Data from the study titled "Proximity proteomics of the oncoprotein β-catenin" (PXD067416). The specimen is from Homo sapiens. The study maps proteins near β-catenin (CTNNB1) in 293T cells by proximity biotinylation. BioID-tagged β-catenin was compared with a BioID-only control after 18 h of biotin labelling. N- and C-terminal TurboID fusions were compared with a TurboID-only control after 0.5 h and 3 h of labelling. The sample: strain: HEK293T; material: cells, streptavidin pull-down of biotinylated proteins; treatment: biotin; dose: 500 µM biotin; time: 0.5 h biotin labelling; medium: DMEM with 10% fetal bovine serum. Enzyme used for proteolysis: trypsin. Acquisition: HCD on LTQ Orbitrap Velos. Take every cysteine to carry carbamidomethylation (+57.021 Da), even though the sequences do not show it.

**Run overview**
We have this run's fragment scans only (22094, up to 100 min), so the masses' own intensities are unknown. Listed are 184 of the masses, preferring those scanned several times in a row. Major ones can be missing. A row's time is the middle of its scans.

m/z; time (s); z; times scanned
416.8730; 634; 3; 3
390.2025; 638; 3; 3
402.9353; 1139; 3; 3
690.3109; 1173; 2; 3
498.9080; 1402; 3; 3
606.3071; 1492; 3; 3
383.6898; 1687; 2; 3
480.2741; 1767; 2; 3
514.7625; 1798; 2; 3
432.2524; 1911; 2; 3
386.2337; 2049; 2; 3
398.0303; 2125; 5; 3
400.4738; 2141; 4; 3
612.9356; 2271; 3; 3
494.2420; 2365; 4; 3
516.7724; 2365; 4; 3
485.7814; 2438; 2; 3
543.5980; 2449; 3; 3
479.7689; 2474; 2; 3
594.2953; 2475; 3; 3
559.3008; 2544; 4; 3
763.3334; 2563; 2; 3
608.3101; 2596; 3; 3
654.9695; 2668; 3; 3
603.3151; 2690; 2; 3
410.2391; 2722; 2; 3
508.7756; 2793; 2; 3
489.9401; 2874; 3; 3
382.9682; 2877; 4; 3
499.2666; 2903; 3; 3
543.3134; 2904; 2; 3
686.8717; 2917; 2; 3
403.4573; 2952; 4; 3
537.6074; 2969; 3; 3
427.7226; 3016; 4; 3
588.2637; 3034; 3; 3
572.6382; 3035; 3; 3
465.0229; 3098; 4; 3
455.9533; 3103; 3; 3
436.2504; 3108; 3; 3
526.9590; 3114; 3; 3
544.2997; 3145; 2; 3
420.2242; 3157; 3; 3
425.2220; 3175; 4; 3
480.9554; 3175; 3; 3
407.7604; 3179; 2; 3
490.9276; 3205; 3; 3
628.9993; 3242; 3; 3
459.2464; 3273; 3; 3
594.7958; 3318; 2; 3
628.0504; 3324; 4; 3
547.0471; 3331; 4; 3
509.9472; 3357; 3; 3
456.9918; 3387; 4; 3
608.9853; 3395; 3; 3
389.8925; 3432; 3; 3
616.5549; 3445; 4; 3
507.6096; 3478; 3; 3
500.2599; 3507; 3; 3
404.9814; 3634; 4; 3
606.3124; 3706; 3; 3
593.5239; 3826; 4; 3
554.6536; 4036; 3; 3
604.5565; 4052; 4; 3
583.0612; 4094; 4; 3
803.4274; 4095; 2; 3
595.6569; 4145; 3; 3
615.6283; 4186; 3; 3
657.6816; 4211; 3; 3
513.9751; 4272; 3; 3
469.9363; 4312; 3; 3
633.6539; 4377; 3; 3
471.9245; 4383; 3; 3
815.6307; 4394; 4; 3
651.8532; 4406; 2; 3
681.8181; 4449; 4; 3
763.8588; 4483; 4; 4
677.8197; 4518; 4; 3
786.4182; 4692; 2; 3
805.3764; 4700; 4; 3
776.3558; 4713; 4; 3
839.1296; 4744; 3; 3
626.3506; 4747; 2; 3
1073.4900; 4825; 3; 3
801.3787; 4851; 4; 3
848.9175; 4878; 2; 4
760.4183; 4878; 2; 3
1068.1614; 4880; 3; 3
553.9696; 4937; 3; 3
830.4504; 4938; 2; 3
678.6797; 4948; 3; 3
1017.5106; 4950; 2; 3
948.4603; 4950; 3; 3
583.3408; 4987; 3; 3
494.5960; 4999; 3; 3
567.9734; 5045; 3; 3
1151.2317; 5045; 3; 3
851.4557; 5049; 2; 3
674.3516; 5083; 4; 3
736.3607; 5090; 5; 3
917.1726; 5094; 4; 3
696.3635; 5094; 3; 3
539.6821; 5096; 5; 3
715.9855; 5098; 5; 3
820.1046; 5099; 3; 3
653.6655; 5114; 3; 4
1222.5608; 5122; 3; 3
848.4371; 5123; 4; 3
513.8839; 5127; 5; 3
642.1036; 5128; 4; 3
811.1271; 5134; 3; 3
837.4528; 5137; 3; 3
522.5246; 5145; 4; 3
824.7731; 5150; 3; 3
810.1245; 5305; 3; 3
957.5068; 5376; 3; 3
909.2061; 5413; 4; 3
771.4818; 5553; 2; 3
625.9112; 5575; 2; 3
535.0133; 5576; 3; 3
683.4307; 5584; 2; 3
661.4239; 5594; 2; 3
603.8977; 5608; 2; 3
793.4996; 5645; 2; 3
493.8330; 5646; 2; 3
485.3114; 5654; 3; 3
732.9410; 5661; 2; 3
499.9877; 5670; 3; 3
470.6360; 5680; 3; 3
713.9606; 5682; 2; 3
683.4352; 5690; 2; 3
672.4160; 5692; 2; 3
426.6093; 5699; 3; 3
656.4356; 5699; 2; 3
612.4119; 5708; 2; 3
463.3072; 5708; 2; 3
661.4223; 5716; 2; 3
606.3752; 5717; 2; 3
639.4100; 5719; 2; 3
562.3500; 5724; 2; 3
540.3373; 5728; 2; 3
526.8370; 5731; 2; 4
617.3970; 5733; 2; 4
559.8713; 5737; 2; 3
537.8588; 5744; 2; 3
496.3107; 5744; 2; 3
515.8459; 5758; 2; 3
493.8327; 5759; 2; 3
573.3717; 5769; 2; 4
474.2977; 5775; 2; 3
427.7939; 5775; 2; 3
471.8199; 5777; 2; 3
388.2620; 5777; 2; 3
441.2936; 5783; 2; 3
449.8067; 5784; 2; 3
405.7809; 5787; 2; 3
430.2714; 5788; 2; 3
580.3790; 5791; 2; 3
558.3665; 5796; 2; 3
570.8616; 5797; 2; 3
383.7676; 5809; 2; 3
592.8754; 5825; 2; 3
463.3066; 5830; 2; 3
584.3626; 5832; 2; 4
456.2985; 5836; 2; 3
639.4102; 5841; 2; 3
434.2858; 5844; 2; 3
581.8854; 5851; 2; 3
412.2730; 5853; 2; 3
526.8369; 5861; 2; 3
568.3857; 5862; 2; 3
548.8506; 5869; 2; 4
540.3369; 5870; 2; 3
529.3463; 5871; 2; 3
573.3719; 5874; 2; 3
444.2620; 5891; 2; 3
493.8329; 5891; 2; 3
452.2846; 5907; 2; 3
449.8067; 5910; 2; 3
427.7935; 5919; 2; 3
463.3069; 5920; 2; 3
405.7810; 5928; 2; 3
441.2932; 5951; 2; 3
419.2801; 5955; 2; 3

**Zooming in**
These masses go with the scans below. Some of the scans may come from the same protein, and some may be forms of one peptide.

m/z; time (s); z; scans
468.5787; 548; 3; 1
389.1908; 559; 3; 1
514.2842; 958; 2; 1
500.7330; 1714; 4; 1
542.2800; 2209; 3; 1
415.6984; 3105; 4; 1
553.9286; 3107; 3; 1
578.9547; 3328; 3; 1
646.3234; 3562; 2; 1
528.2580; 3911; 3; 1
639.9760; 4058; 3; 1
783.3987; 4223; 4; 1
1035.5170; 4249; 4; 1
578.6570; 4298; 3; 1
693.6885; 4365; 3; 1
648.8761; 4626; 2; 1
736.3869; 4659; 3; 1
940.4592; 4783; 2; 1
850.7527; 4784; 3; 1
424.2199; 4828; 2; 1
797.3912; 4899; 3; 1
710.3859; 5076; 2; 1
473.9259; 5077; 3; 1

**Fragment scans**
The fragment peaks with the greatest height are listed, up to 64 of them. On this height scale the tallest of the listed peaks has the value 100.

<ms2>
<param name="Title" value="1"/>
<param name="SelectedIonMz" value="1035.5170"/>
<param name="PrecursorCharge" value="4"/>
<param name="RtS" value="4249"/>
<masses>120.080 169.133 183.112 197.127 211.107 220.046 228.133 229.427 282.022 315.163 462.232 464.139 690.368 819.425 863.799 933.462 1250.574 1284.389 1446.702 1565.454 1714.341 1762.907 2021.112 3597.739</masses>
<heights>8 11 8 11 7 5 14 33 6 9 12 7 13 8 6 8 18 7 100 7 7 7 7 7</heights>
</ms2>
Labelled peaks: {"120.080": "Imm-F", "169.133": "PV-CO internal", "197.127": "PV internal", "211.107": "b2-NH3", "228.133": "b2", "315.163": "b3", "462.232": "b4", "690.368": "y6", "819.425": "y7", "933.462": "y8", "1250.574": "y11", "1446.702": "y13"}
Candidates:
1. LNSFIQVDAPDQKGTEIKPGQNNPVPVSETNESSIVER at M+2	outside chance
2. LNSFIQVDAPDQKGTEIKPGQN(deam)NPVPVSETNESSIVER at M+1	outside chance
3. LNSFIQVDAPDQKGTEIKPGQNN(deam)PVPVSETNESSIVER at M+1	outside chance
Deamidation and a 13C precursor both add about 1 Da.
Protein: Adenomatous polyposis coli protein (APC, P25054), if the peptide is right

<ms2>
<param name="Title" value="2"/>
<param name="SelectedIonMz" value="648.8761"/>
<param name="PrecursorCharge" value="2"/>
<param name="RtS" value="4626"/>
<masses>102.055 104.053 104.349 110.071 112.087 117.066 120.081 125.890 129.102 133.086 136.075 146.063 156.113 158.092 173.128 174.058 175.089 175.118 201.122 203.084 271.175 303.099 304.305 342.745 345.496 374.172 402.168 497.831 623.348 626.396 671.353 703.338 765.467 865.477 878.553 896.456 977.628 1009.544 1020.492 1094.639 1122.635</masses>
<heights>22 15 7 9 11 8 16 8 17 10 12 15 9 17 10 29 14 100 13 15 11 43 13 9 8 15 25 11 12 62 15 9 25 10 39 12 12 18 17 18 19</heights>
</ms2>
Labelled peaks: {"102.055": "Imm-E", "104.053": "Imm-M", "112.087": "Imm-R-NH3", "146.063": "a1", "158.092": "y1-NH3", "174.058": "b1", "175.118": "y1", "271.175": "y2-NH3", "303.099": "b2", "374.172": "a3", "402.168": "b3", "497.831": "y8²⁺", "626.396": "y5", "671.353": "b5", "765.467": "y6-NH3", "878.553": "y7-NH3", "896.456": "b7", "977.628": "y8-NH3", "1009.544": "b8", "1094.639": "a9", "1122.635": "b9"}
Candidates:
1. (ac)-MEVLRPQLIR	secure
Protein: Isoform 2 of Activating signal cointegrator 1 complex subunit 1 (ASCC1, Q8N9N2-2) (or a close relative)

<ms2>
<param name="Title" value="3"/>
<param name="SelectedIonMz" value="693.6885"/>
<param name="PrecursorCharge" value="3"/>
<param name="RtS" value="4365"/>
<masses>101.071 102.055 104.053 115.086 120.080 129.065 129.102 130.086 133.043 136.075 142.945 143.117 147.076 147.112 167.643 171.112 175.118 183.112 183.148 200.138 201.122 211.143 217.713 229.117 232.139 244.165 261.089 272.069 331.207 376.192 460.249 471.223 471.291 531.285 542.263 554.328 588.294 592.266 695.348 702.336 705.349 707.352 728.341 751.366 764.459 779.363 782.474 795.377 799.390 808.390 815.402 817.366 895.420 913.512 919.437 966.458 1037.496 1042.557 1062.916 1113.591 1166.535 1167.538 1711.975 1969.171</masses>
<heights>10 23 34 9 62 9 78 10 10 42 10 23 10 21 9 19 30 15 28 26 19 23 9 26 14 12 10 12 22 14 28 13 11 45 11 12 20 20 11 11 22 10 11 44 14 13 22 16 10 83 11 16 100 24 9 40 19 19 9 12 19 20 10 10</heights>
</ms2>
Labelled peaks: {"102.055": "Imm-E", "104.053": "Imm-M", "136.075": "Imm-Y", "143.117": "GL-CO internal", "171.112": "GL internal", "175.118": "y1", "183.112": "b2-NH3", "183.148": "PL-CO internal", "200.138": "b2", "201.122": "EV-CO internal", "211.143": "PL internal", "229.117": "EV internal", "232.139": "y2", "261.089": "ME internal", "331.207": "y3", "376.192": "y7²⁺", "460.249": "y4", "471.223": "PLME internal", "471.291": "b5", "531.285": "y5", "542.263": "PLMEA internal", "554.328": "b6-H2O", "751.366": "y7", "764.459": "b8-H2O", "782.474": "b8", "808.390": "y8", "895.420": "y9", "913.512": "b9", "966.458": "y10", "1037.496": "y11", "1042.557": "b10", "1113.591": "b11", "1166.535": "y12", "1167.538": "y12 13C"}
Candidates:
1. AKTGLTPLMEAASGGYAEVGR	secure
Protein: Ankyrin repeat and KH domain-containing protein 1 (ANKHD1, Q8IWZ3) (or a close relative)

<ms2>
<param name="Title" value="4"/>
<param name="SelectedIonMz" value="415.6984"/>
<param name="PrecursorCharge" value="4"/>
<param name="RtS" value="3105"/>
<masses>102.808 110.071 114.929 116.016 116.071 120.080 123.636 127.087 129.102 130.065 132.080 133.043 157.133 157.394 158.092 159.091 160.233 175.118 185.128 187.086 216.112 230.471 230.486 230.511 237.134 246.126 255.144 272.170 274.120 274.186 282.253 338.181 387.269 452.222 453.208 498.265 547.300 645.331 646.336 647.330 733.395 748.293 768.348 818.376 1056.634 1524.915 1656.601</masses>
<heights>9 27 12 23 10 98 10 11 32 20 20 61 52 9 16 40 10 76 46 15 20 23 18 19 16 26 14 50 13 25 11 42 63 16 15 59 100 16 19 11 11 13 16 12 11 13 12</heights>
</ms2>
Labelled peaks: {"110.071": "Imm-H", "133.043": "Imm-C(cam)", "158.092": "y1-NH3", "159.091": "Imm-W", "175.118": "y1", "274.186": "y2", "387.269": "y3", "452.222": "b4", "547.300": "y4"}
Candidates:
1. KEGHWDCSICLVR	probable
Protein: E3 SUMO-protein ligase RanBP2 (RANBP2, P49792)

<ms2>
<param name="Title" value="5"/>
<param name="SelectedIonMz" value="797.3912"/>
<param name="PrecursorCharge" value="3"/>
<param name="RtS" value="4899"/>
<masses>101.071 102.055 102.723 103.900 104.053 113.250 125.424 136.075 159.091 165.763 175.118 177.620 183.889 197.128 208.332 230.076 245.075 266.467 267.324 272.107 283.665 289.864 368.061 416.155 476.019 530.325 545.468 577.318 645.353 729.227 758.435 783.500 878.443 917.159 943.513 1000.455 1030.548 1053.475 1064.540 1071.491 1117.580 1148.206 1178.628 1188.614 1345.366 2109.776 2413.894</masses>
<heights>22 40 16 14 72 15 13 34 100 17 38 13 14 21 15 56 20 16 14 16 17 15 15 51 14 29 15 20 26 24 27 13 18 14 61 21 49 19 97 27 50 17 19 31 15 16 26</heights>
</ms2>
Labelled peaks: {"101.071": "a1", "102.055": "Imm-E", "104.053": "Imm-M", "175.118": "y1", "530.325": "y4", "645.353": "y5", "758.435": "y6", "943.513": "y8", "1000.455": "b9", "1030.548": "y9", "1053.475": "b10-H2O", "1071.491": "b10", "1117.580": "y10", "1188.614": "y11"}
Candidates:
1. QLQGSIEDEAMASSGQIDLLER	probable
Protein: Adenomatous polyposis coli protein (APC, P25054)

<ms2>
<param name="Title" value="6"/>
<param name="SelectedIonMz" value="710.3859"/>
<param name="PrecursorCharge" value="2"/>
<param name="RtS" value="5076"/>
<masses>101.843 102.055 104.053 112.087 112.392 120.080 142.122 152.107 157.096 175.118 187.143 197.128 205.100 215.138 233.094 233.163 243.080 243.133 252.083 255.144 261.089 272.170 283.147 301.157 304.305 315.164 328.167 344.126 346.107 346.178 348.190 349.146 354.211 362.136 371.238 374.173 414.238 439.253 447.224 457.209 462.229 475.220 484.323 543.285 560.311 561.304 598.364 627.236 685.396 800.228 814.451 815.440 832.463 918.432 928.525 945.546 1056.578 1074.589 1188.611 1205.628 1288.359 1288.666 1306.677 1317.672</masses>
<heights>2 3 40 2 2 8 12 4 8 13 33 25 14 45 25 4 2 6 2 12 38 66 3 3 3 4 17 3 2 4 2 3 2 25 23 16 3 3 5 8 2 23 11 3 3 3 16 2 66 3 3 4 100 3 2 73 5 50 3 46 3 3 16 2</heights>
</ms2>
Labelled peaks: {"102.055": "Imm-E", "104.053": "Imm-M", "112.087": "Imm-R-NH3", "120.080": "Imm-F", "175.118": "y1", "187.143": "a2", "197.128": "b2-H2O", "205.100": "TM-CO internal", "215.138": "b2", "233.094": "TM internal", "243.080": "ME-H2O internal", "243.133": "EL internal", "255.144": "y2-NH3", "261.089": "ME internal", "272.170": "y2", "315.164": "SNI internal", "328.167": "b3-H2O", "344.126": "TME-H2O internal", "346.178": "b3", "348.190": "LFS internal", "349.146": "FSN internal", "354.211": "y3-NH3", "362.136": "TME internal", "371.238": "y3", "374.173": "MEL internal", "447.224": "a4", "457.209": "b4-H2O", "462.229": "LFSN internal", "475.220": "b4", "484.323": "y4", "598.364": "y5", "685.396": "y6", "814.451": "y7-H2O", "815.440": "y7-NH3", "832.463": "y7", "918.432": "b8-H2O", "928.525": "y8-NH3", "945.546": "y8", "1056.578": "y9-H2O", "1074.589": "y9", "1188.611": "y10-NH3", "1205.628": "y10", "1288.666": "y11-H2O", "1306.677": "y11"}
Candidates:
1. ITMELFSNIVPR	secure
Protein: E3 SUMO-protein ligase RanBP2 (RANBP2, P49792)

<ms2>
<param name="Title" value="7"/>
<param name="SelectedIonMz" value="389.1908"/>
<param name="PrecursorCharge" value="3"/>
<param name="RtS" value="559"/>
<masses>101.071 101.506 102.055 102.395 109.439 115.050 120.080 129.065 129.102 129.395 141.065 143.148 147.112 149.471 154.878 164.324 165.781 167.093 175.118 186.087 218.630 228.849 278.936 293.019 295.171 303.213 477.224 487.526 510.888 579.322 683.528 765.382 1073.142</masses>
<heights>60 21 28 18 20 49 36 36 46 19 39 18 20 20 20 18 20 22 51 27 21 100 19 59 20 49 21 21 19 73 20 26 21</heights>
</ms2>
Labelled peaks: {"101.071": "Imm-Q", "102.055": "Imm-E", "115.050": "b2", "120.080": "Imm-F", "175.118": "y1", "186.087": "b3", "303.213": "y2", "579.322": "y4", "765.382": "y6"}
Candidates:
1. GGAQSGEFEKR	secure
Protein: Adenomatous polyposis coli protein (APC, P25054)

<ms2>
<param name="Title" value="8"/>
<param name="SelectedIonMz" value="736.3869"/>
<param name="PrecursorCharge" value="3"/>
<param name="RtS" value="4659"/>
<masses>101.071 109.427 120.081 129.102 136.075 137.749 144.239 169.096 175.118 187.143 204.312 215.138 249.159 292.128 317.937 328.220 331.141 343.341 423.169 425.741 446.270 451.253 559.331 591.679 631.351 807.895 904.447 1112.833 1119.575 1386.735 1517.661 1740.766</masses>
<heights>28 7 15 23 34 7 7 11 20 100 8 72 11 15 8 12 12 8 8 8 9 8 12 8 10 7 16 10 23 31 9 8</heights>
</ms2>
Labelled peaks: {"101.071": "Imm-Q", "136.075": "Imm-Y", "169.096": "AP internal", "175.118": "y1", "187.143": "a2", "215.138": "b2", "292.128": "YQ internal", "328.220": "b3", "331.141": "QMA internal", "423.169": "YQM internal", "559.331": "y4", "904.447": "y7", "1119.575": "y9", "1386.735": "y12"}
Candidates:
1. TLIYQMAPAVSKTEDVWVR	probable
Protein: Adenomatous polyposis coli protein (APC, P25054)

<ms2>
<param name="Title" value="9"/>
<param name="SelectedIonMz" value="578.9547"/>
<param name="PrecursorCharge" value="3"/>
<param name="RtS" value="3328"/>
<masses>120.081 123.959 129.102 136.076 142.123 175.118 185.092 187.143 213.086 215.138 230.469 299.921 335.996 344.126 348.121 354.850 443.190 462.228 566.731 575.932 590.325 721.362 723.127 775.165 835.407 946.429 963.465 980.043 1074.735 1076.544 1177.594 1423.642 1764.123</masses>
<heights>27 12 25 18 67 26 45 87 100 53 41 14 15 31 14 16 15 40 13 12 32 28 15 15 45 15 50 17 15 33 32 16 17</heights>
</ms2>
Labelled peaks: {"175.118": "y1", "185.092": "PD-CO internal", "187.143": "a2", "213.086": "PD internal", "215.138": "b2", "344.126": "PDM internal", "348.121": "DMT internal", "462.228": "y4", "590.325": "y5", "721.362": "y6", "835.407": "y7", "946.429": "y8-NH3", "963.465": "y8", "1076.544": "y9", "1177.594": "y10"}
Candidates:
1. ITPDMTLQNMKGTER	secure
Protein: E3 SUMO-protein ligase RanBP2 (RANBP2, P49792)

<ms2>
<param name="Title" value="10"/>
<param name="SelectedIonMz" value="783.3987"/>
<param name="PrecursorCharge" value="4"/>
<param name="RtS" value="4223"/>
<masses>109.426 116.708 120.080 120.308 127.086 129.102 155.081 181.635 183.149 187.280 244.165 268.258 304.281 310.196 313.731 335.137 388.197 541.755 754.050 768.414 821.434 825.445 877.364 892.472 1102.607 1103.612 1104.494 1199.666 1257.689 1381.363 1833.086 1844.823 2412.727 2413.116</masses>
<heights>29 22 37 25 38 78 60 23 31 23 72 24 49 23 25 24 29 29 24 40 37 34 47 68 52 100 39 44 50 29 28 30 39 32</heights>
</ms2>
Labelled peaks: {"120.080": "Imm-F", "129.102": "y1-H2O", "244.165": "y2", "388.197": "b3", "821.434": "y7", "877.364": "b7", "892.472": "y8", "1102.607": "y10", "1103.612": "y10 13C", "1104.494": "b9", "1199.666": "y11"}
Candidates:
1. KCVSCQNLNPSNKELVGPPLAETVFTPK at M+3	uncertain
2. KCVSCQNLNPSN(deam)KELVGPPLAETVFTPK at M+2	outside chance
Deamidation and a 13C precursor both add about 1 Da.
Protein: E3 SUMO-protein ligase RanBP2 (RANBP2, P49792)

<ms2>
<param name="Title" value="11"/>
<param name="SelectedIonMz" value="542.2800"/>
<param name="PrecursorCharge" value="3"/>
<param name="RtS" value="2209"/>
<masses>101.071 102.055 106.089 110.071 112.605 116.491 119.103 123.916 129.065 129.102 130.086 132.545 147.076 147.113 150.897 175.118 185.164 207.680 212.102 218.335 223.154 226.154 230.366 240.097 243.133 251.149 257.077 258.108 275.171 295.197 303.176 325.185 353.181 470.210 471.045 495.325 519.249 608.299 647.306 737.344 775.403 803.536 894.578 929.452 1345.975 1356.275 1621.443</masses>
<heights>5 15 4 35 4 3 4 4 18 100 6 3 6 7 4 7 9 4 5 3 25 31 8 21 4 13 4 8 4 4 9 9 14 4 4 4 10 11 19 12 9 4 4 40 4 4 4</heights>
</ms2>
Labelled peaks: {"101.071": "Imm-Q", "102.055": "Imm-E", "110.071": "Imm-H", "175.118": "y1", "223.154": "a2", "251.149": "b2", "303.176": "y2", "519.249": "y4", "608.299": "b5", "647.306": "y5", "737.344": "b6", "775.403": "y6"}
Candidates:
1. HIIEDEIKQSEQR	secure
Protein: Adenomatous polyposis coli protein (APC, P25054)

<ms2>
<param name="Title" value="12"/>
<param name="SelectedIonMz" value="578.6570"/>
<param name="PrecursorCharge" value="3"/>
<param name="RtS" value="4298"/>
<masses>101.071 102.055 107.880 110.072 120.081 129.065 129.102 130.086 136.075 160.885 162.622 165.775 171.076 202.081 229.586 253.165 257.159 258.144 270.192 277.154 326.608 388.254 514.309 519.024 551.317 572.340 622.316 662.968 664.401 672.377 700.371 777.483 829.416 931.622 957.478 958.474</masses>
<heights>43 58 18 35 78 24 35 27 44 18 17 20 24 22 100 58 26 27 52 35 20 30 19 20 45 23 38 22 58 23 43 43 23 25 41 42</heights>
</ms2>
Labelled peaks: {"101.071": "Imm-Q", "102.055": "Imm-E", "120.081": "Imm-F", "129.102": "y1-H2O", "130.086": "y1-NH3", "136.075": "Imm-Y", "253.165": "b2-NH3", "257.159": "y2-H2O", "258.144": "y2-NH3", "270.192": "b2", "277.154": "LY internal", "388.254": "y3", "551.317": "y4", "664.401": "y5", "672.377": "a6", "700.371": "b6", "777.483": "y6", "829.416": "b7", "957.478": "b8", "958.474": "b8 13C"}
Candidates:
1. IRPGFEEQILYLQK	secure
Protein: GRIP and coiled-coil domain-containing protein 2 (GCC2, Q8IWJ2)

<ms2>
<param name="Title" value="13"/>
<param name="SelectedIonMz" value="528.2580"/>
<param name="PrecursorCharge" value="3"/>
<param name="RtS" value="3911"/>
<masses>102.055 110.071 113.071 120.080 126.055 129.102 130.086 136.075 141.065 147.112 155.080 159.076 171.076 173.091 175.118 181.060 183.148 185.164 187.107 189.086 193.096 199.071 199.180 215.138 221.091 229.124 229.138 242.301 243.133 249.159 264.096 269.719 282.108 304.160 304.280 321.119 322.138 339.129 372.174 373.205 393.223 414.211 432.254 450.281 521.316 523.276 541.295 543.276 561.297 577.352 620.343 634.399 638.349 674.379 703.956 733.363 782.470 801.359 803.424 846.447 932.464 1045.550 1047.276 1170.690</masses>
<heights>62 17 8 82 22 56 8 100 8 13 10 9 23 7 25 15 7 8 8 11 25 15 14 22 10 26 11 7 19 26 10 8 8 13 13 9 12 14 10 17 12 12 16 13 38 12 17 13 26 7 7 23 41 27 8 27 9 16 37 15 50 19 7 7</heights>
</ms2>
Labelled peaks: {"102.055": "a1", "136.075": "Imm-Y", "175.118": "y1", "189.086": "a2", "199.071": "b2-H2O", "304.160": "y2", "322.138": "TGY internal", "372.174": "LEE internal", "432.254": "y3", "523.276": "y8²⁺", "561.297": "y4", "674.379": "y5", "803.424": "y6", "932.464": "y7", "1045.550": "y8"}
Candidates:
1. ESTGYLEELEKER	secure
Protein: Adenomatous polyposis coli protein (APC, P25054)
Likely also present: KADVEEEFLAFRK (3+), giving y1 147.112, y3 450.281, y4 521.316, b5 543.276, y5 634.399, b7 801.359

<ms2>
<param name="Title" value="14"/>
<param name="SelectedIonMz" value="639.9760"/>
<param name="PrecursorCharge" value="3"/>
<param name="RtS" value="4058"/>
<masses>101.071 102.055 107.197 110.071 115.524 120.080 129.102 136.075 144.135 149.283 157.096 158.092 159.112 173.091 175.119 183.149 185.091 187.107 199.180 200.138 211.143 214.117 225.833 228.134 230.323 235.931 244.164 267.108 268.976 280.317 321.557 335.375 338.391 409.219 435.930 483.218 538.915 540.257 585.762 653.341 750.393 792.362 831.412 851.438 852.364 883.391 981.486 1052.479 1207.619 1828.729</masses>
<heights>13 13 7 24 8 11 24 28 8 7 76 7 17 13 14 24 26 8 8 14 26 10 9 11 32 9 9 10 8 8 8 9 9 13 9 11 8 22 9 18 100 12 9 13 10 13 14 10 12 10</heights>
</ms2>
Labelled peaks: {"101.071": "Imm-Q", "102.055": "Imm-E", "110.071": "Imm-H", "120.080": "Imm-F", "136.075": "Imm-Y", "157.096": "a2", "158.092": "y1-NH3", "175.119": "y1", "183.149": "PL-CO internal", "185.091": "b2", "200.138": "VQ-CO internal", "211.143": "PL internal", "228.134": "VQ internal", "267.108": "EH internal", "409.219": "y3", "540.257": "y4", "653.341": "y5", "750.393": "y6", "792.362": "b7-H2O", "851.438": "y7", "1207.619": "y10"}
Candidates:
1. SPPEHYVQETPLMFSR	secure
Protein: Adenomatous polyposis coli protein (APC, P25054)

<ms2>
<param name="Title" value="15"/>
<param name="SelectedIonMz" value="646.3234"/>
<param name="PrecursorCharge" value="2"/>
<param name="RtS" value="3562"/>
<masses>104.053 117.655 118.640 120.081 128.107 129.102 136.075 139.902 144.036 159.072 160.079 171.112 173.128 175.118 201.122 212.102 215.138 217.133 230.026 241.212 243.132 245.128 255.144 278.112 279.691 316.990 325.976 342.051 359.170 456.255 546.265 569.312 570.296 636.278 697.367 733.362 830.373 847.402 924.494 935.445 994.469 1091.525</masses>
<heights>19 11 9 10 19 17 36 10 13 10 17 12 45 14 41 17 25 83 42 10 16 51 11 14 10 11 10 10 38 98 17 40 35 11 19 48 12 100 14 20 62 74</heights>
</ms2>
Labelled peaks: {"120.081": "Imm-F", "136.075": "Imm-Y", "173.128": "a2", "175.118": "y1", "201.122": "b2", "212.102": "NP internal", "217.133": "PF-CO internal", "245.128": "PF internal", "255.144": "y2-NH3", "278.112": "NY internal", "359.170": "PFN internal", "456.255": "y4", "546.265": "y9²⁺", "570.296": "y5", "636.278": "PFNYN internal", "733.362": "y6", "830.373": "y7-NH3", "847.402": "y7", "994.469": "y8", "1091.525": "y9"}
Candidates:
1. VTPFNYNPSPR	secure
Protein: Adenomatous polyposis coli protein (APC, P25054)

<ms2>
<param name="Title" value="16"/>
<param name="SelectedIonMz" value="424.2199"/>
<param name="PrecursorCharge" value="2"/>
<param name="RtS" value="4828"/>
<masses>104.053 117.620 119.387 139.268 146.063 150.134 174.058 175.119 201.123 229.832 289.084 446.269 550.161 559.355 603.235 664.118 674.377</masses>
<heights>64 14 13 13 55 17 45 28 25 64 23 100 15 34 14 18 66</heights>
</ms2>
Labelled peaks: {"104.053": "Imm-M", "146.063": "a1", "174.058": "b1", "175.119": "y1", "201.123": "LS internal", "289.084": "b2", "446.269": "y4", "559.355": "y5", "674.377": "y6"}
Candidates:
1. (ac)-MDLSALR	secure
Protein: Breast cancer type 1 susceptibility protein (BRCA1, P38398)

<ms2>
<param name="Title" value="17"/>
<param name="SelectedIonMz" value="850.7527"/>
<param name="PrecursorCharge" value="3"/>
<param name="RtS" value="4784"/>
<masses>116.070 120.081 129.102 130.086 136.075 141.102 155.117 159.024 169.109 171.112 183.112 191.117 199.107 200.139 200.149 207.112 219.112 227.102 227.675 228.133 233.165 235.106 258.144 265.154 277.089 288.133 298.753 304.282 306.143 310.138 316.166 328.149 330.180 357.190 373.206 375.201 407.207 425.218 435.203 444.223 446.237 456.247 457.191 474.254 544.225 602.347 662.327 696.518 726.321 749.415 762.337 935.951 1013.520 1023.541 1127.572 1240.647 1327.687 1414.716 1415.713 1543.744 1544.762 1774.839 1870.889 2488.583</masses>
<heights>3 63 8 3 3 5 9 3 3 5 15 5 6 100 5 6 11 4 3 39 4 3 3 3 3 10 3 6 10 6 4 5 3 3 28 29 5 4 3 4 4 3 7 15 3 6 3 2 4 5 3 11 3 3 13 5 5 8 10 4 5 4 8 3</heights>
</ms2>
Labelled peaks: {"120.081": "Imm-F", "129.102": "y1-H2O", "130.086": "y1-NH3", "136.075": "Imm-Y", "171.112": "PT-CO internal", "191.117": "FA-CO internal", "199.107": "PT internal", "200.139": "a2", "207.112": "SF-CO internal", "219.112": "FA internal", "227.102": "PE internal", "228.133": "b2", "235.106": "SF internal", "258.144": "y2-H2O", "288.133": "FAS-H2O internal", "306.143": "FAS internal", "310.138": "PTE-H2O internal", "328.149": "PTE internal", "357.190": "b3-H2O", "373.206": "y3", "375.201": "b3", "446.237": "b4", "456.247": "y4-H2O", "457.191": "PTEE internal", "474.254": "y4", "544.225": "PTEES internal", "602.347": "y5", "662.327": "b6-H2O", "749.415": "y6", "935.951": "y16²⁺", "1013.520": "y8", "1127.572": "y9", "1240.647": "y10", "1327.687": "y11", "1414.716": "y12", "1415.713": "y12 13C", "1543.744": "y13", "1870.889": "y16"}
Candidates:
1. NLFASFPTEESSINYTFKTPEK	secure
Protein: E3 SUMO-protein ligase RanBP2 (RANBP2, P49792)

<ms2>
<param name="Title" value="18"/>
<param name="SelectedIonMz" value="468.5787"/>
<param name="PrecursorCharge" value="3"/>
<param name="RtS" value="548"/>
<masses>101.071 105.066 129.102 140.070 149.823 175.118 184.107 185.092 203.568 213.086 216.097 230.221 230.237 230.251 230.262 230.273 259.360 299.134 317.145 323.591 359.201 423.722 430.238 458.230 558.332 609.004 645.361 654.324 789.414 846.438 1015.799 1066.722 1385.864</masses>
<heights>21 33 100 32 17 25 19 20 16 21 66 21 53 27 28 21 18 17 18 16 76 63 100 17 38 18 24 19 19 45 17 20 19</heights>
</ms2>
Labelled peaks: {"101.071": "a1", "175.118": "y1", "185.092": "PS internal", "213.086": "b2-NH3", "216.097": "SQ internal", "299.134": "b3-H2O", "317.145": "b3", "359.201": "y3", "423.722": "y9²⁺", "430.238": "y4", "558.332": "y5", "645.361": "y6", "789.414": "y8", "846.438": "y9"}
Candidates:
1. QTSQIGGSSKAPSR	secure
Protein: Adenomatous polyposis coli protein (APC, P25054)

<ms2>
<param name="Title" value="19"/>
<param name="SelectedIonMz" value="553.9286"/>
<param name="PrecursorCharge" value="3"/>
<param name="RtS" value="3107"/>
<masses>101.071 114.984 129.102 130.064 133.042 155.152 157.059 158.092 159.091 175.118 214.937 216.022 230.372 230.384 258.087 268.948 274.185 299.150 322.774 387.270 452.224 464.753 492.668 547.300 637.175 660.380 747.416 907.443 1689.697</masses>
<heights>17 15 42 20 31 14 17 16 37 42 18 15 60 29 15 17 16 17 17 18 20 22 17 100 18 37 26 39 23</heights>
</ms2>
Same neutral mass as scan 4, at another charge and at about the same time. Recurring here: that scan's b4, y1, y2, y3 and y4.
Labelled peaks: {"133.042": "Imm-C(cam)", "158.092": "y1-NH3", "159.091": "Imm-W", "175.118": "y1", "274.185": "y2", "387.270": "y3", "452.224": "b4", "547.300": "y4", "660.380": "y5", "747.416": "y6", "907.443": "y7"}
Candidates:
1. KEGHWDCSICLVR	secure
Protein: E3 SUMO-protein ligase RanBP2 (RANBP2, P49792)

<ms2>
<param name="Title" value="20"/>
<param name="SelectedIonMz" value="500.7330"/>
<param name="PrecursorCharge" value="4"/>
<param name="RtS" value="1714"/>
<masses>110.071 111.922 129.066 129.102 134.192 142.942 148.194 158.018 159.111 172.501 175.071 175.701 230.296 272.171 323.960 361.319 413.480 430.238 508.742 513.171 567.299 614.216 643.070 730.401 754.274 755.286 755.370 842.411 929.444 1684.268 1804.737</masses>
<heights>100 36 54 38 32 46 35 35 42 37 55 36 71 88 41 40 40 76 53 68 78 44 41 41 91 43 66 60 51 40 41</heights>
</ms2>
Labelled peaks: {"110.071": "Imm-H", "175.071": "SS internal", "272.171": "y2", "430.238": "y4", "508.742": "y10²⁺", "513.171": "b4", "567.299": "y5", "614.216": "b5", "754.274": "b7-H2O", "755.370": "y7", "842.411": "y8", "929.444": "y9"}
Candidates:
1. MDHETASVLSSSSTHSAPR	secure
Protein: Adenomatous polyposis coli protein (APC, P25054)

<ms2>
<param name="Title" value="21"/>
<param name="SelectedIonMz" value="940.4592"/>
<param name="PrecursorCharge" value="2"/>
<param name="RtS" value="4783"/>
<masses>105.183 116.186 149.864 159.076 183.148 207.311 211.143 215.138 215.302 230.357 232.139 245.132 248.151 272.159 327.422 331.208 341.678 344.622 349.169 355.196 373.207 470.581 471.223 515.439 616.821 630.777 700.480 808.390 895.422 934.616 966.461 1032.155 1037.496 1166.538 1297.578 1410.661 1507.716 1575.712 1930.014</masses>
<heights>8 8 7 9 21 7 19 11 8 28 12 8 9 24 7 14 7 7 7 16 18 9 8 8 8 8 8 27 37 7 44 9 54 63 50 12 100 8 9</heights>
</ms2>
Relative to scan 3, this peptide measures about 199.14 Da lighter. Recurring here: that scan's y2, y3, y8, y9, y10, y11 and y12.
Labelled peaks: {"159.076": "b2", "183.148": "PL-CO internal", "211.143": "PL internal", "215.138": "LT internal", "232.139": "y2", "245.132": "LM internal", "272.159": "b3", "331.208": "y3", "355.196": "b4-H2O", "373.207": "b4", "471.223": "PLME internal", "808.390": "y8", "895.422": "y9", "966.461": "y10", "1037.496": "y11", "1166.538": "y12", "1297.578": "y13", "1410.661": "y14", "1507.716": "y15"}
Candidates:
1. TGLTPLMEAASGGYAEVGR	secure
Protein: Ankyrin repeat and KH domain-containing protein 1 (ANKHD1, Q8IWZ3) (or a close relative)

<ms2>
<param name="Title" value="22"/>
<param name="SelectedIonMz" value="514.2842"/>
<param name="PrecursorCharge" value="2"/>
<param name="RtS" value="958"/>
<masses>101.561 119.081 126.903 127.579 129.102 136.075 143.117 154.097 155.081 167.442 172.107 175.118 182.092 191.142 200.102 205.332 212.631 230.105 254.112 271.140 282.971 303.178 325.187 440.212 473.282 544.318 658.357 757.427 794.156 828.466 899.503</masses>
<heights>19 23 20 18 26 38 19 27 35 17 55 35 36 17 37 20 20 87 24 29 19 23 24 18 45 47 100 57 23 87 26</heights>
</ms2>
Labelled peaks: {"172.107": "a2", "175.118": "y1", "182.092": "b2-H2O", "200.102": "b2", "254.112": "b3-NH3", "271.140": "b3", "303.178": "y2", "473.282": "y4", "544.318": "y5", "658.357": "y6", "757.427": "y7", "828.466": "y8", "899.503": "y9"}
Candidates:
1. QAAVNAAVQR	secure
Protein: Adenomatous polyposis coli protein (APC, P25054)

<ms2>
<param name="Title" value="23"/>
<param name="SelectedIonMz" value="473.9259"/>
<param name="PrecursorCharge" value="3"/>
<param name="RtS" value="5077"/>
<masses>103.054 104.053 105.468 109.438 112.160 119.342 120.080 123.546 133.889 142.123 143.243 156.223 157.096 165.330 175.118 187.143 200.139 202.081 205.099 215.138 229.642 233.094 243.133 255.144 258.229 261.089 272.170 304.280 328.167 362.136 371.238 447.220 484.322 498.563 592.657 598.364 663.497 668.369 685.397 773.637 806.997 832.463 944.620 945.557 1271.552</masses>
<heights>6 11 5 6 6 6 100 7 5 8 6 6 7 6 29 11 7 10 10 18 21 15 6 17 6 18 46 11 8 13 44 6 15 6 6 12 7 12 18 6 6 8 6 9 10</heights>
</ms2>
The same neutral mass as scan 6, at another charge and at about the same time. Shared peaks include scan 6's b2, y1, y2, y3, y4, y5, y6 and y7.
Labelled peaks: {"104.053": "Imm-M", "120.080": "Imm-F", "175.118": "y1", "187.143": "a2", "202.081": "SN internal", "205.099": "TM-CO internal", "215.138": "b2", "233.094": "TM internal", "243.133": "EL internal", "255.144": "y2-NH3", "261.089": "ME internal", "272.170": "y2", "328.167": "b3-H2O", "362.136": "TME internal", "371.238": "y3", "484.322": "y4", "598.364": "y5", "668.369": "y6-NH3", "685.397": "y6", "832.463": "y7"}
Candidates:
1. ITMELFSNIVPR	secure
Protein: E3 SUMO-protein ligase RanBP2 (RANBP2, P49792)

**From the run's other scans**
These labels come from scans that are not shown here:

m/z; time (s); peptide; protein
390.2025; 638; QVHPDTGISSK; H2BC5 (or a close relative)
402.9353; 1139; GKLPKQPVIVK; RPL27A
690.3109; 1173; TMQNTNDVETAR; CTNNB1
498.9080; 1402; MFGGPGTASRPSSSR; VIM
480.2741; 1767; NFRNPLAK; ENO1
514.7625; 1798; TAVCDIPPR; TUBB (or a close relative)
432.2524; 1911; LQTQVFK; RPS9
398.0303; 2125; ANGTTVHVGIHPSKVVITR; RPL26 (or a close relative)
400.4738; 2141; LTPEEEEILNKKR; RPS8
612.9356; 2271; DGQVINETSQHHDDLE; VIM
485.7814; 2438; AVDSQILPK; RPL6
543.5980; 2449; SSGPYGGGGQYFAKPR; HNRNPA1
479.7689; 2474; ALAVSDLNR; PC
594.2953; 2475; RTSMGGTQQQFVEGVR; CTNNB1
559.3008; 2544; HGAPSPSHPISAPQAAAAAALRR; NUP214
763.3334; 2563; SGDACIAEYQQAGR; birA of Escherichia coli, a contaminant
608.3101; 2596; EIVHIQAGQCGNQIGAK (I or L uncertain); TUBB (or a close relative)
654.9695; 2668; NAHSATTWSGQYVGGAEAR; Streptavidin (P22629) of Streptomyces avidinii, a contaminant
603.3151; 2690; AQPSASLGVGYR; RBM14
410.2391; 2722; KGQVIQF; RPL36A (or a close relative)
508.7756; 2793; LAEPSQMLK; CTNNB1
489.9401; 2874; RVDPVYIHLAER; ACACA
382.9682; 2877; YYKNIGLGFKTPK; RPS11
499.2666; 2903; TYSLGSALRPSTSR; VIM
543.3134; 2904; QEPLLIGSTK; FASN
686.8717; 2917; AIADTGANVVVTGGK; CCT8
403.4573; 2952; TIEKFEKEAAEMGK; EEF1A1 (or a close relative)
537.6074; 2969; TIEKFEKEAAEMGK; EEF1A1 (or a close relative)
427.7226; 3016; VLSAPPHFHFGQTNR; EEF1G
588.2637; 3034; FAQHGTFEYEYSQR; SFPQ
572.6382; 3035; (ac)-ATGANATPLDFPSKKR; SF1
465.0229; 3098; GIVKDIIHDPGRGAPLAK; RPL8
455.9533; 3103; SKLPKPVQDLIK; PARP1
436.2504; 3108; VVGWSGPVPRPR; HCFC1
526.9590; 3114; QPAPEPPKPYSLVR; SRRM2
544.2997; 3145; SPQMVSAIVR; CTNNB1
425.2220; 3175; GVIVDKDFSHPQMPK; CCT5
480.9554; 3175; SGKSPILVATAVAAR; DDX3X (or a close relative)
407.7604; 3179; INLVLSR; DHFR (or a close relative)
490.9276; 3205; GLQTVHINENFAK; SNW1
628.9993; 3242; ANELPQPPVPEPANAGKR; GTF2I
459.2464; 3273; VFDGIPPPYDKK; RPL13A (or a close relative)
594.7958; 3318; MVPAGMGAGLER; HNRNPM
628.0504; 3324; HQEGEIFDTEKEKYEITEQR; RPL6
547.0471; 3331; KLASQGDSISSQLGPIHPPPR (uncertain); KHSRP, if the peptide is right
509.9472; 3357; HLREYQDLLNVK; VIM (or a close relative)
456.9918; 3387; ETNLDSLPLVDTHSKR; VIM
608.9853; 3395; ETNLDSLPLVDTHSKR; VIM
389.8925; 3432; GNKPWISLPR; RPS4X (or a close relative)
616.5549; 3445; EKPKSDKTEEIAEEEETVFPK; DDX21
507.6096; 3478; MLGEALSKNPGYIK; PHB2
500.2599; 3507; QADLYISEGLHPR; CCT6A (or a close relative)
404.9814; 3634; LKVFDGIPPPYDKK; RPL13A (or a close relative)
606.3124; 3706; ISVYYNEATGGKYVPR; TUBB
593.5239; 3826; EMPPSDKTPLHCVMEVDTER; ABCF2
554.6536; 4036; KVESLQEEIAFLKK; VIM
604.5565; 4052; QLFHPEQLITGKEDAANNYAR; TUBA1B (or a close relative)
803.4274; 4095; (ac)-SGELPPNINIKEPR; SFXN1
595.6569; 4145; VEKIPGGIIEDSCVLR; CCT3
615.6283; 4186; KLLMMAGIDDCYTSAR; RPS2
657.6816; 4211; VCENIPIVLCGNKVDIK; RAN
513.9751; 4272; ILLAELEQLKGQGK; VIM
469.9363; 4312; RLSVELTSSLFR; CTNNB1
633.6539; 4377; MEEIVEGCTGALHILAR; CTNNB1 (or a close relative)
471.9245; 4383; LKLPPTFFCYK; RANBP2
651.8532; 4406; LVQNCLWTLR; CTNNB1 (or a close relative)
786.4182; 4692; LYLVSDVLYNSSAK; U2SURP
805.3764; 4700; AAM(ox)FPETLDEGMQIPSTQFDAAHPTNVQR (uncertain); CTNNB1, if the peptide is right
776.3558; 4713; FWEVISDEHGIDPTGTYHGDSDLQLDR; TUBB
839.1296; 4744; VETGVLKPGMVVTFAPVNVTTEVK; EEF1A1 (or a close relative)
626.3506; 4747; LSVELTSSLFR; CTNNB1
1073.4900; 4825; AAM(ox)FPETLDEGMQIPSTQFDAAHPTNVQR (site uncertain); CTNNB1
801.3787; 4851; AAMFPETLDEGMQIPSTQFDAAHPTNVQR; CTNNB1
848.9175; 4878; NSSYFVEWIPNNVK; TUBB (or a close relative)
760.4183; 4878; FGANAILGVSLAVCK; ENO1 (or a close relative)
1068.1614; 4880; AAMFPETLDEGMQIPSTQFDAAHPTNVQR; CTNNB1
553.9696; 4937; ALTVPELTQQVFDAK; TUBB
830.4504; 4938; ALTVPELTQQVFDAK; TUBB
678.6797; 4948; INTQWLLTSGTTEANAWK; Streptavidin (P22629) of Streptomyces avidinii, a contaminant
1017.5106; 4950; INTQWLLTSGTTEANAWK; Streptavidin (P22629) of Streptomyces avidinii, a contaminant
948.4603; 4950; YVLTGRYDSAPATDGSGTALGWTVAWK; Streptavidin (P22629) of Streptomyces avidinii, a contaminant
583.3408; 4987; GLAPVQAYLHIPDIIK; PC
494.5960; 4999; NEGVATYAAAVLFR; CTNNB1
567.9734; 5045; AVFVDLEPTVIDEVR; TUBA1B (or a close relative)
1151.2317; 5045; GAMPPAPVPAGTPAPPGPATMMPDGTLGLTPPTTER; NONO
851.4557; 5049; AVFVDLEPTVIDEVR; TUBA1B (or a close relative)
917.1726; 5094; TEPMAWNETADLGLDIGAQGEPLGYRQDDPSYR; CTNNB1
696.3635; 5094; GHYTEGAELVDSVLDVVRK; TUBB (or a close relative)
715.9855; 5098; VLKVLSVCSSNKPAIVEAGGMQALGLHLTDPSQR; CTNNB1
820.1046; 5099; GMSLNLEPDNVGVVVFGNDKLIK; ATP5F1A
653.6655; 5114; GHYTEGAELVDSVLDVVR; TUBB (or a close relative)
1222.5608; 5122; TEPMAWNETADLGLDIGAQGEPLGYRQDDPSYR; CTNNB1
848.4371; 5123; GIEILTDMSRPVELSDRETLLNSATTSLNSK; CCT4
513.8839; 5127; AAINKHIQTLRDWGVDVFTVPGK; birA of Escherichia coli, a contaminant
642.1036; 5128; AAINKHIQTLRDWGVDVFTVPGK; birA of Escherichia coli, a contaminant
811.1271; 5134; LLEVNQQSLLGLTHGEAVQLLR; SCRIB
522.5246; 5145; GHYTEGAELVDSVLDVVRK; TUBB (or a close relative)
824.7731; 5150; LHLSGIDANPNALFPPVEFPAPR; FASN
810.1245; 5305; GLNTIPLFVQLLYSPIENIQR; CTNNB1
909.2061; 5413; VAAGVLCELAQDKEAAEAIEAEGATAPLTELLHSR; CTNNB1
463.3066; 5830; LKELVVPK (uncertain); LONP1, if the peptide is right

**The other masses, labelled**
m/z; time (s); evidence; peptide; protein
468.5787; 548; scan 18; QTSQIGGSSKAPSR; APC
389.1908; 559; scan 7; GGAQSGEFEKR; APC
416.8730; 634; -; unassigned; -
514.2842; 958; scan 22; QAAVNAAVQR; APC
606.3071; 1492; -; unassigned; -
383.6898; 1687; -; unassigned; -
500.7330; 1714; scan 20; MDHETASVLSSSSTHSAPR; APC
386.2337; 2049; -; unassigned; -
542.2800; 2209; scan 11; HIIEDEIKQSEQR; APC
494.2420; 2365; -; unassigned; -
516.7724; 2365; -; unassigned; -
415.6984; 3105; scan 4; KEGHWDCSICLVR; RANBP2
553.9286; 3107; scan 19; KEGHWDCSICLVR; RANBP2
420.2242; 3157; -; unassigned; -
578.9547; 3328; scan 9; ITPDMTLQNMKGTER; RANBP2
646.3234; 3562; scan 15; VTPFNYNPSPR; APC
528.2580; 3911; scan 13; ESTGYLEELEKER; APC
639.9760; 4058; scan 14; SPPEHYVQETPLMFSR; APC
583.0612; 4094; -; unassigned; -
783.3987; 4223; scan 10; KCVSCQNLNPSNKELVGPPLAETVFTPK at M+3 (uncertain); RANBP2
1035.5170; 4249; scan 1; LNSFIQVDAPDQKGTEIKPGQNNPVPVSETNESSIVER at M+2 (only a guess); APC, if the peptide is right
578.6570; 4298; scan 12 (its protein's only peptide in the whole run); IRPGFEEQILYLQK; GCC2 (rests on one peptide)
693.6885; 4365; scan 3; AKTGLTPLMEAASGGYAEVGR; ANKHD1 (or a close relative)
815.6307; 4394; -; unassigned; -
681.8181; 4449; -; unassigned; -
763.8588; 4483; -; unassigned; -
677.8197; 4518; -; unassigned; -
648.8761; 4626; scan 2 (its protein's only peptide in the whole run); (ac)-MEVLRPQLIR; ASCC1 (or a close relative) (rests on one peptide)
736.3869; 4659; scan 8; TLIYQMAPAVSKTEDVWVR; APC
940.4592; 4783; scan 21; TGLTPLMEAASGGYAEVGR; ANKHD1 (or a close relative)
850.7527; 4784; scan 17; NLFASFPTEESSINYTFKTPEK; RANBP2
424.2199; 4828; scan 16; (ac)-MDLSALR; BRCA1
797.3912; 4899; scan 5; QLQGSIEDEAMASSGQIDLLER; APC
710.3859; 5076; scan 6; ITMELFSNIVPR; RANBP2
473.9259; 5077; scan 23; ITMELFSNIVPR; RANBP2
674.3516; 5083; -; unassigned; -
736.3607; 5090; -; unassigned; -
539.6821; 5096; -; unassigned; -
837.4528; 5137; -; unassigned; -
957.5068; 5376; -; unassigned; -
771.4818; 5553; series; probably an ethoxylated polymer, in a series 44.026 Da apart in neutral mass; -
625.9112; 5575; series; probably an ethoxylated polymer, in a series 44.026 Da apart in neutral mass; -
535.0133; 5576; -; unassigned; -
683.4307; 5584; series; probably an ethoxylated polymer, in a series 44.026 Da apart in neutral mass; -
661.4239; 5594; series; probably an ethoxylated polymer, in a series 44.026 Da apart in neutral mass; -
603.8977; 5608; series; probably an ethoxylated polymer, in a series 44.026 Da apart in neutral mass; -
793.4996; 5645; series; probably an ethoxylated polymer, in a series 44.026 Da apart in neutral mass; -
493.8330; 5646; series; probably an ethoxylated polymer, in a series 44.026 Da apart in neutral mass; -
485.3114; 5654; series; probably an ethoxylated polymer, in a series 44.026 Da apart in neutral mass; -
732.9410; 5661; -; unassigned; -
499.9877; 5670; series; probably an ethoxylated polymer, in a series 44.026 Da apart in neutral mass; -
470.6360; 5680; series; probably an ethoxylated polymer, in a series 44.026 Da apart in neutral mass; -
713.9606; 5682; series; probably an ethoxylated polymer, in a series 44.026 Da apart in neutral mass; -
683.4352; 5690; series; probably an ethoxylated polymer, in a series 44.026 Da apart in neutral mass; -
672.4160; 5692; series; probably an ethoxylated polymer, in a series 44.026 Da apart in neutral mass; -
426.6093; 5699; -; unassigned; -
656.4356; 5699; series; probably an ethoxylated polymer, in a series 44.026 Da apart in neutral mass; -
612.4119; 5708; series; probably an ethoxylated polymer, in a series 44.026 Da apart in neutral mass; -
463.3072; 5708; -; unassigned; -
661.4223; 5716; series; probably an ethoxylated polymer, in a series 44.026 Da apart in neutral mass; -
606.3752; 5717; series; probably an ethoxylated polymer, in a series 44.026 Da apart in neutral mass; -
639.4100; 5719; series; probably an ethoxylated polymer, in a series 44.026 Da apart in neutral mass; -
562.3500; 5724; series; probably an ethoxylated polymer, in a series 44.026 Da apart in neutral mass; -
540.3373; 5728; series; probably an ethoxylated polymer, in a series 44.026 Da apart in neutral mass; -
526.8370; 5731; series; probably an ethoxylated polymer, in a series 44.026 Da apart in neutral mass; -
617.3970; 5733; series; probably an ethoxylated polymer, in a series 44.026 Da apart in neutral mass; -
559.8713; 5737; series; probably an ethoxylated polymer, in a series 44.026 Da apart in neutral mass; -
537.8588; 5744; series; probably an ethoxylated polymer, in a series 44.026 Da apart in neutral mass; -
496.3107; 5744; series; probably an ethoxylated polymer, in a series 44.026 Da apart in neutral mass; -
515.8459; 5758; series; probably an ethoxylated polymer, in a series 44.026 Da apart in neutral mass; -
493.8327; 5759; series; probably an ethoxylated polymer, in a series 44.026 Da apart in neutral mass; -
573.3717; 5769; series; probably an ethoxylated polymer, in a series 44.026 Da apart in neutral mass; -
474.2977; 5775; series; probably an ethoxylated polymer, in a series 44.026 Da apart in neutral mass; -
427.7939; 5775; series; probably an ethoxylated polymer, in a series 44.026 Da apart in neutral mass; -
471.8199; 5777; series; probably an ethoxylated polymer, in a series 44.026 Da apart in neutral mass; -
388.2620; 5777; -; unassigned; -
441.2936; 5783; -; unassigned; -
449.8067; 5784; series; probably an ethoxylated polymer, in a series 44.026 Da apart in neutral mass; -
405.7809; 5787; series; probably an ethoxylated polymer, in a series 44.026 Da apart in neutral mass; -
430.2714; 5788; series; probably an ethoxylated polymer, in a series 44.026 Da apart in neutral mass; -
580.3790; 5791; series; probably an ethoxylated polymer, in a series 44.026 Da apart in neutral mass; -
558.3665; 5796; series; probably an ethoxylated polymer, in a series 44.026 Da apart in neutral mass; -
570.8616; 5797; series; probably an ethoxylated polymer, in a series 44.026 Da apart in neutral mass; -
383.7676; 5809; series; probably an ethoxylated polymer, in a series 44.026 Da apart in neutral mass; -
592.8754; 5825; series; probably an ethoxylated polymer, in a series 44.026 Da apart in neutral mass; -
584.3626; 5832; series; probably an ethoxylated polymer, in a series 44.026 Da apart in neutral mass; -
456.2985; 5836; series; probably an ethoxylated polymer, in a series 44.026 Da apart in neutral mass; -
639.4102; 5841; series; probably an ethoxylated polymer, in a series 44.026 Da apart in neutral mass; -
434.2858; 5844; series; probably an ethoxylated polymer, in a series 44.026 Da apart in neutral mass; -
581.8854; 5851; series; probably an ethoxylated polymer, in a series 44.026 Da apart in neutral mass; -
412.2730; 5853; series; probably an ethoxylated polymer, in a series 44.026 Da apart in neutral mass; -
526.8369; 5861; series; probably an ethoxylated polymer, in a series 44.026 Da apart in neutral mass; -
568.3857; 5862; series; probably an ethoxylated polymer, in a series 44.026 Da apart in neutral mass; -
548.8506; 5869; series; probably an ethoxylated polymer, in a series 44.026 Da apart in neutral mass; -
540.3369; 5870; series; probably an ethoxylated polymer, in a series 44.026 Da apart in neutral mass; -
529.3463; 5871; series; probably an ethoxylated polymer, in a series 44.026 Da apart in neutral mass; -
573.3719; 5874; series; probably an ethoxylated polymer, in a series 44.026 Da apart in neutral mass; -
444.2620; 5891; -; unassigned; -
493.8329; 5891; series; probably an ethoxylated polymer, in a series 44.026 Da apart in neutral mass; -
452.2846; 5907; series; probably an ethoxylated polymer, in a series 44.026 Da apart in neutral mass; -
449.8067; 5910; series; probably an ethoxylated polymer, in a series 44.026 Da apart in neutral mass; -
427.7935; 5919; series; probably an ethoxylated polymer, in a series 44.026 Da apart in neutral mass; -
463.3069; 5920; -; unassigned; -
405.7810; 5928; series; probably an ethoxylated polymer, in a series 44.026 Da apart in neutral mass; -
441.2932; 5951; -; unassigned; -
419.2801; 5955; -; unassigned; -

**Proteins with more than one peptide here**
- Scans 3 and 21: 2 peptides of Ankyrin repeat and KH domain-containing protein 1 (ANKHD1, Q8IWZ3). These scans cover residues 1254-1274 of its 2542 residues. Each could also come from a close relative.
- Scans 4, 6, 9, 10, 17, 19 and 23: 5 peptides of E3 SUMO-protein ligase RanBP2 (RANBP2, P49792). These scans cover residues 1371-1398, 1415-1427, 2386-2400, 2595-2616 and 3080-3091 of its 3224 residues.
- Scans 5, 7, 8, 11, 13, 14, 15, 18, 20 and 22: 10 peptides of Adenomatous polyposis coli protein (APC, P25054). These scans cover residues 50-71, 129-141, 284-302, 1054-1066, 1371-1386, 1469-1478, 1677-1687, 2288-2301, 2642-2660 and 2781-2791 of its 2843 residues. Scan 1 may belong here too.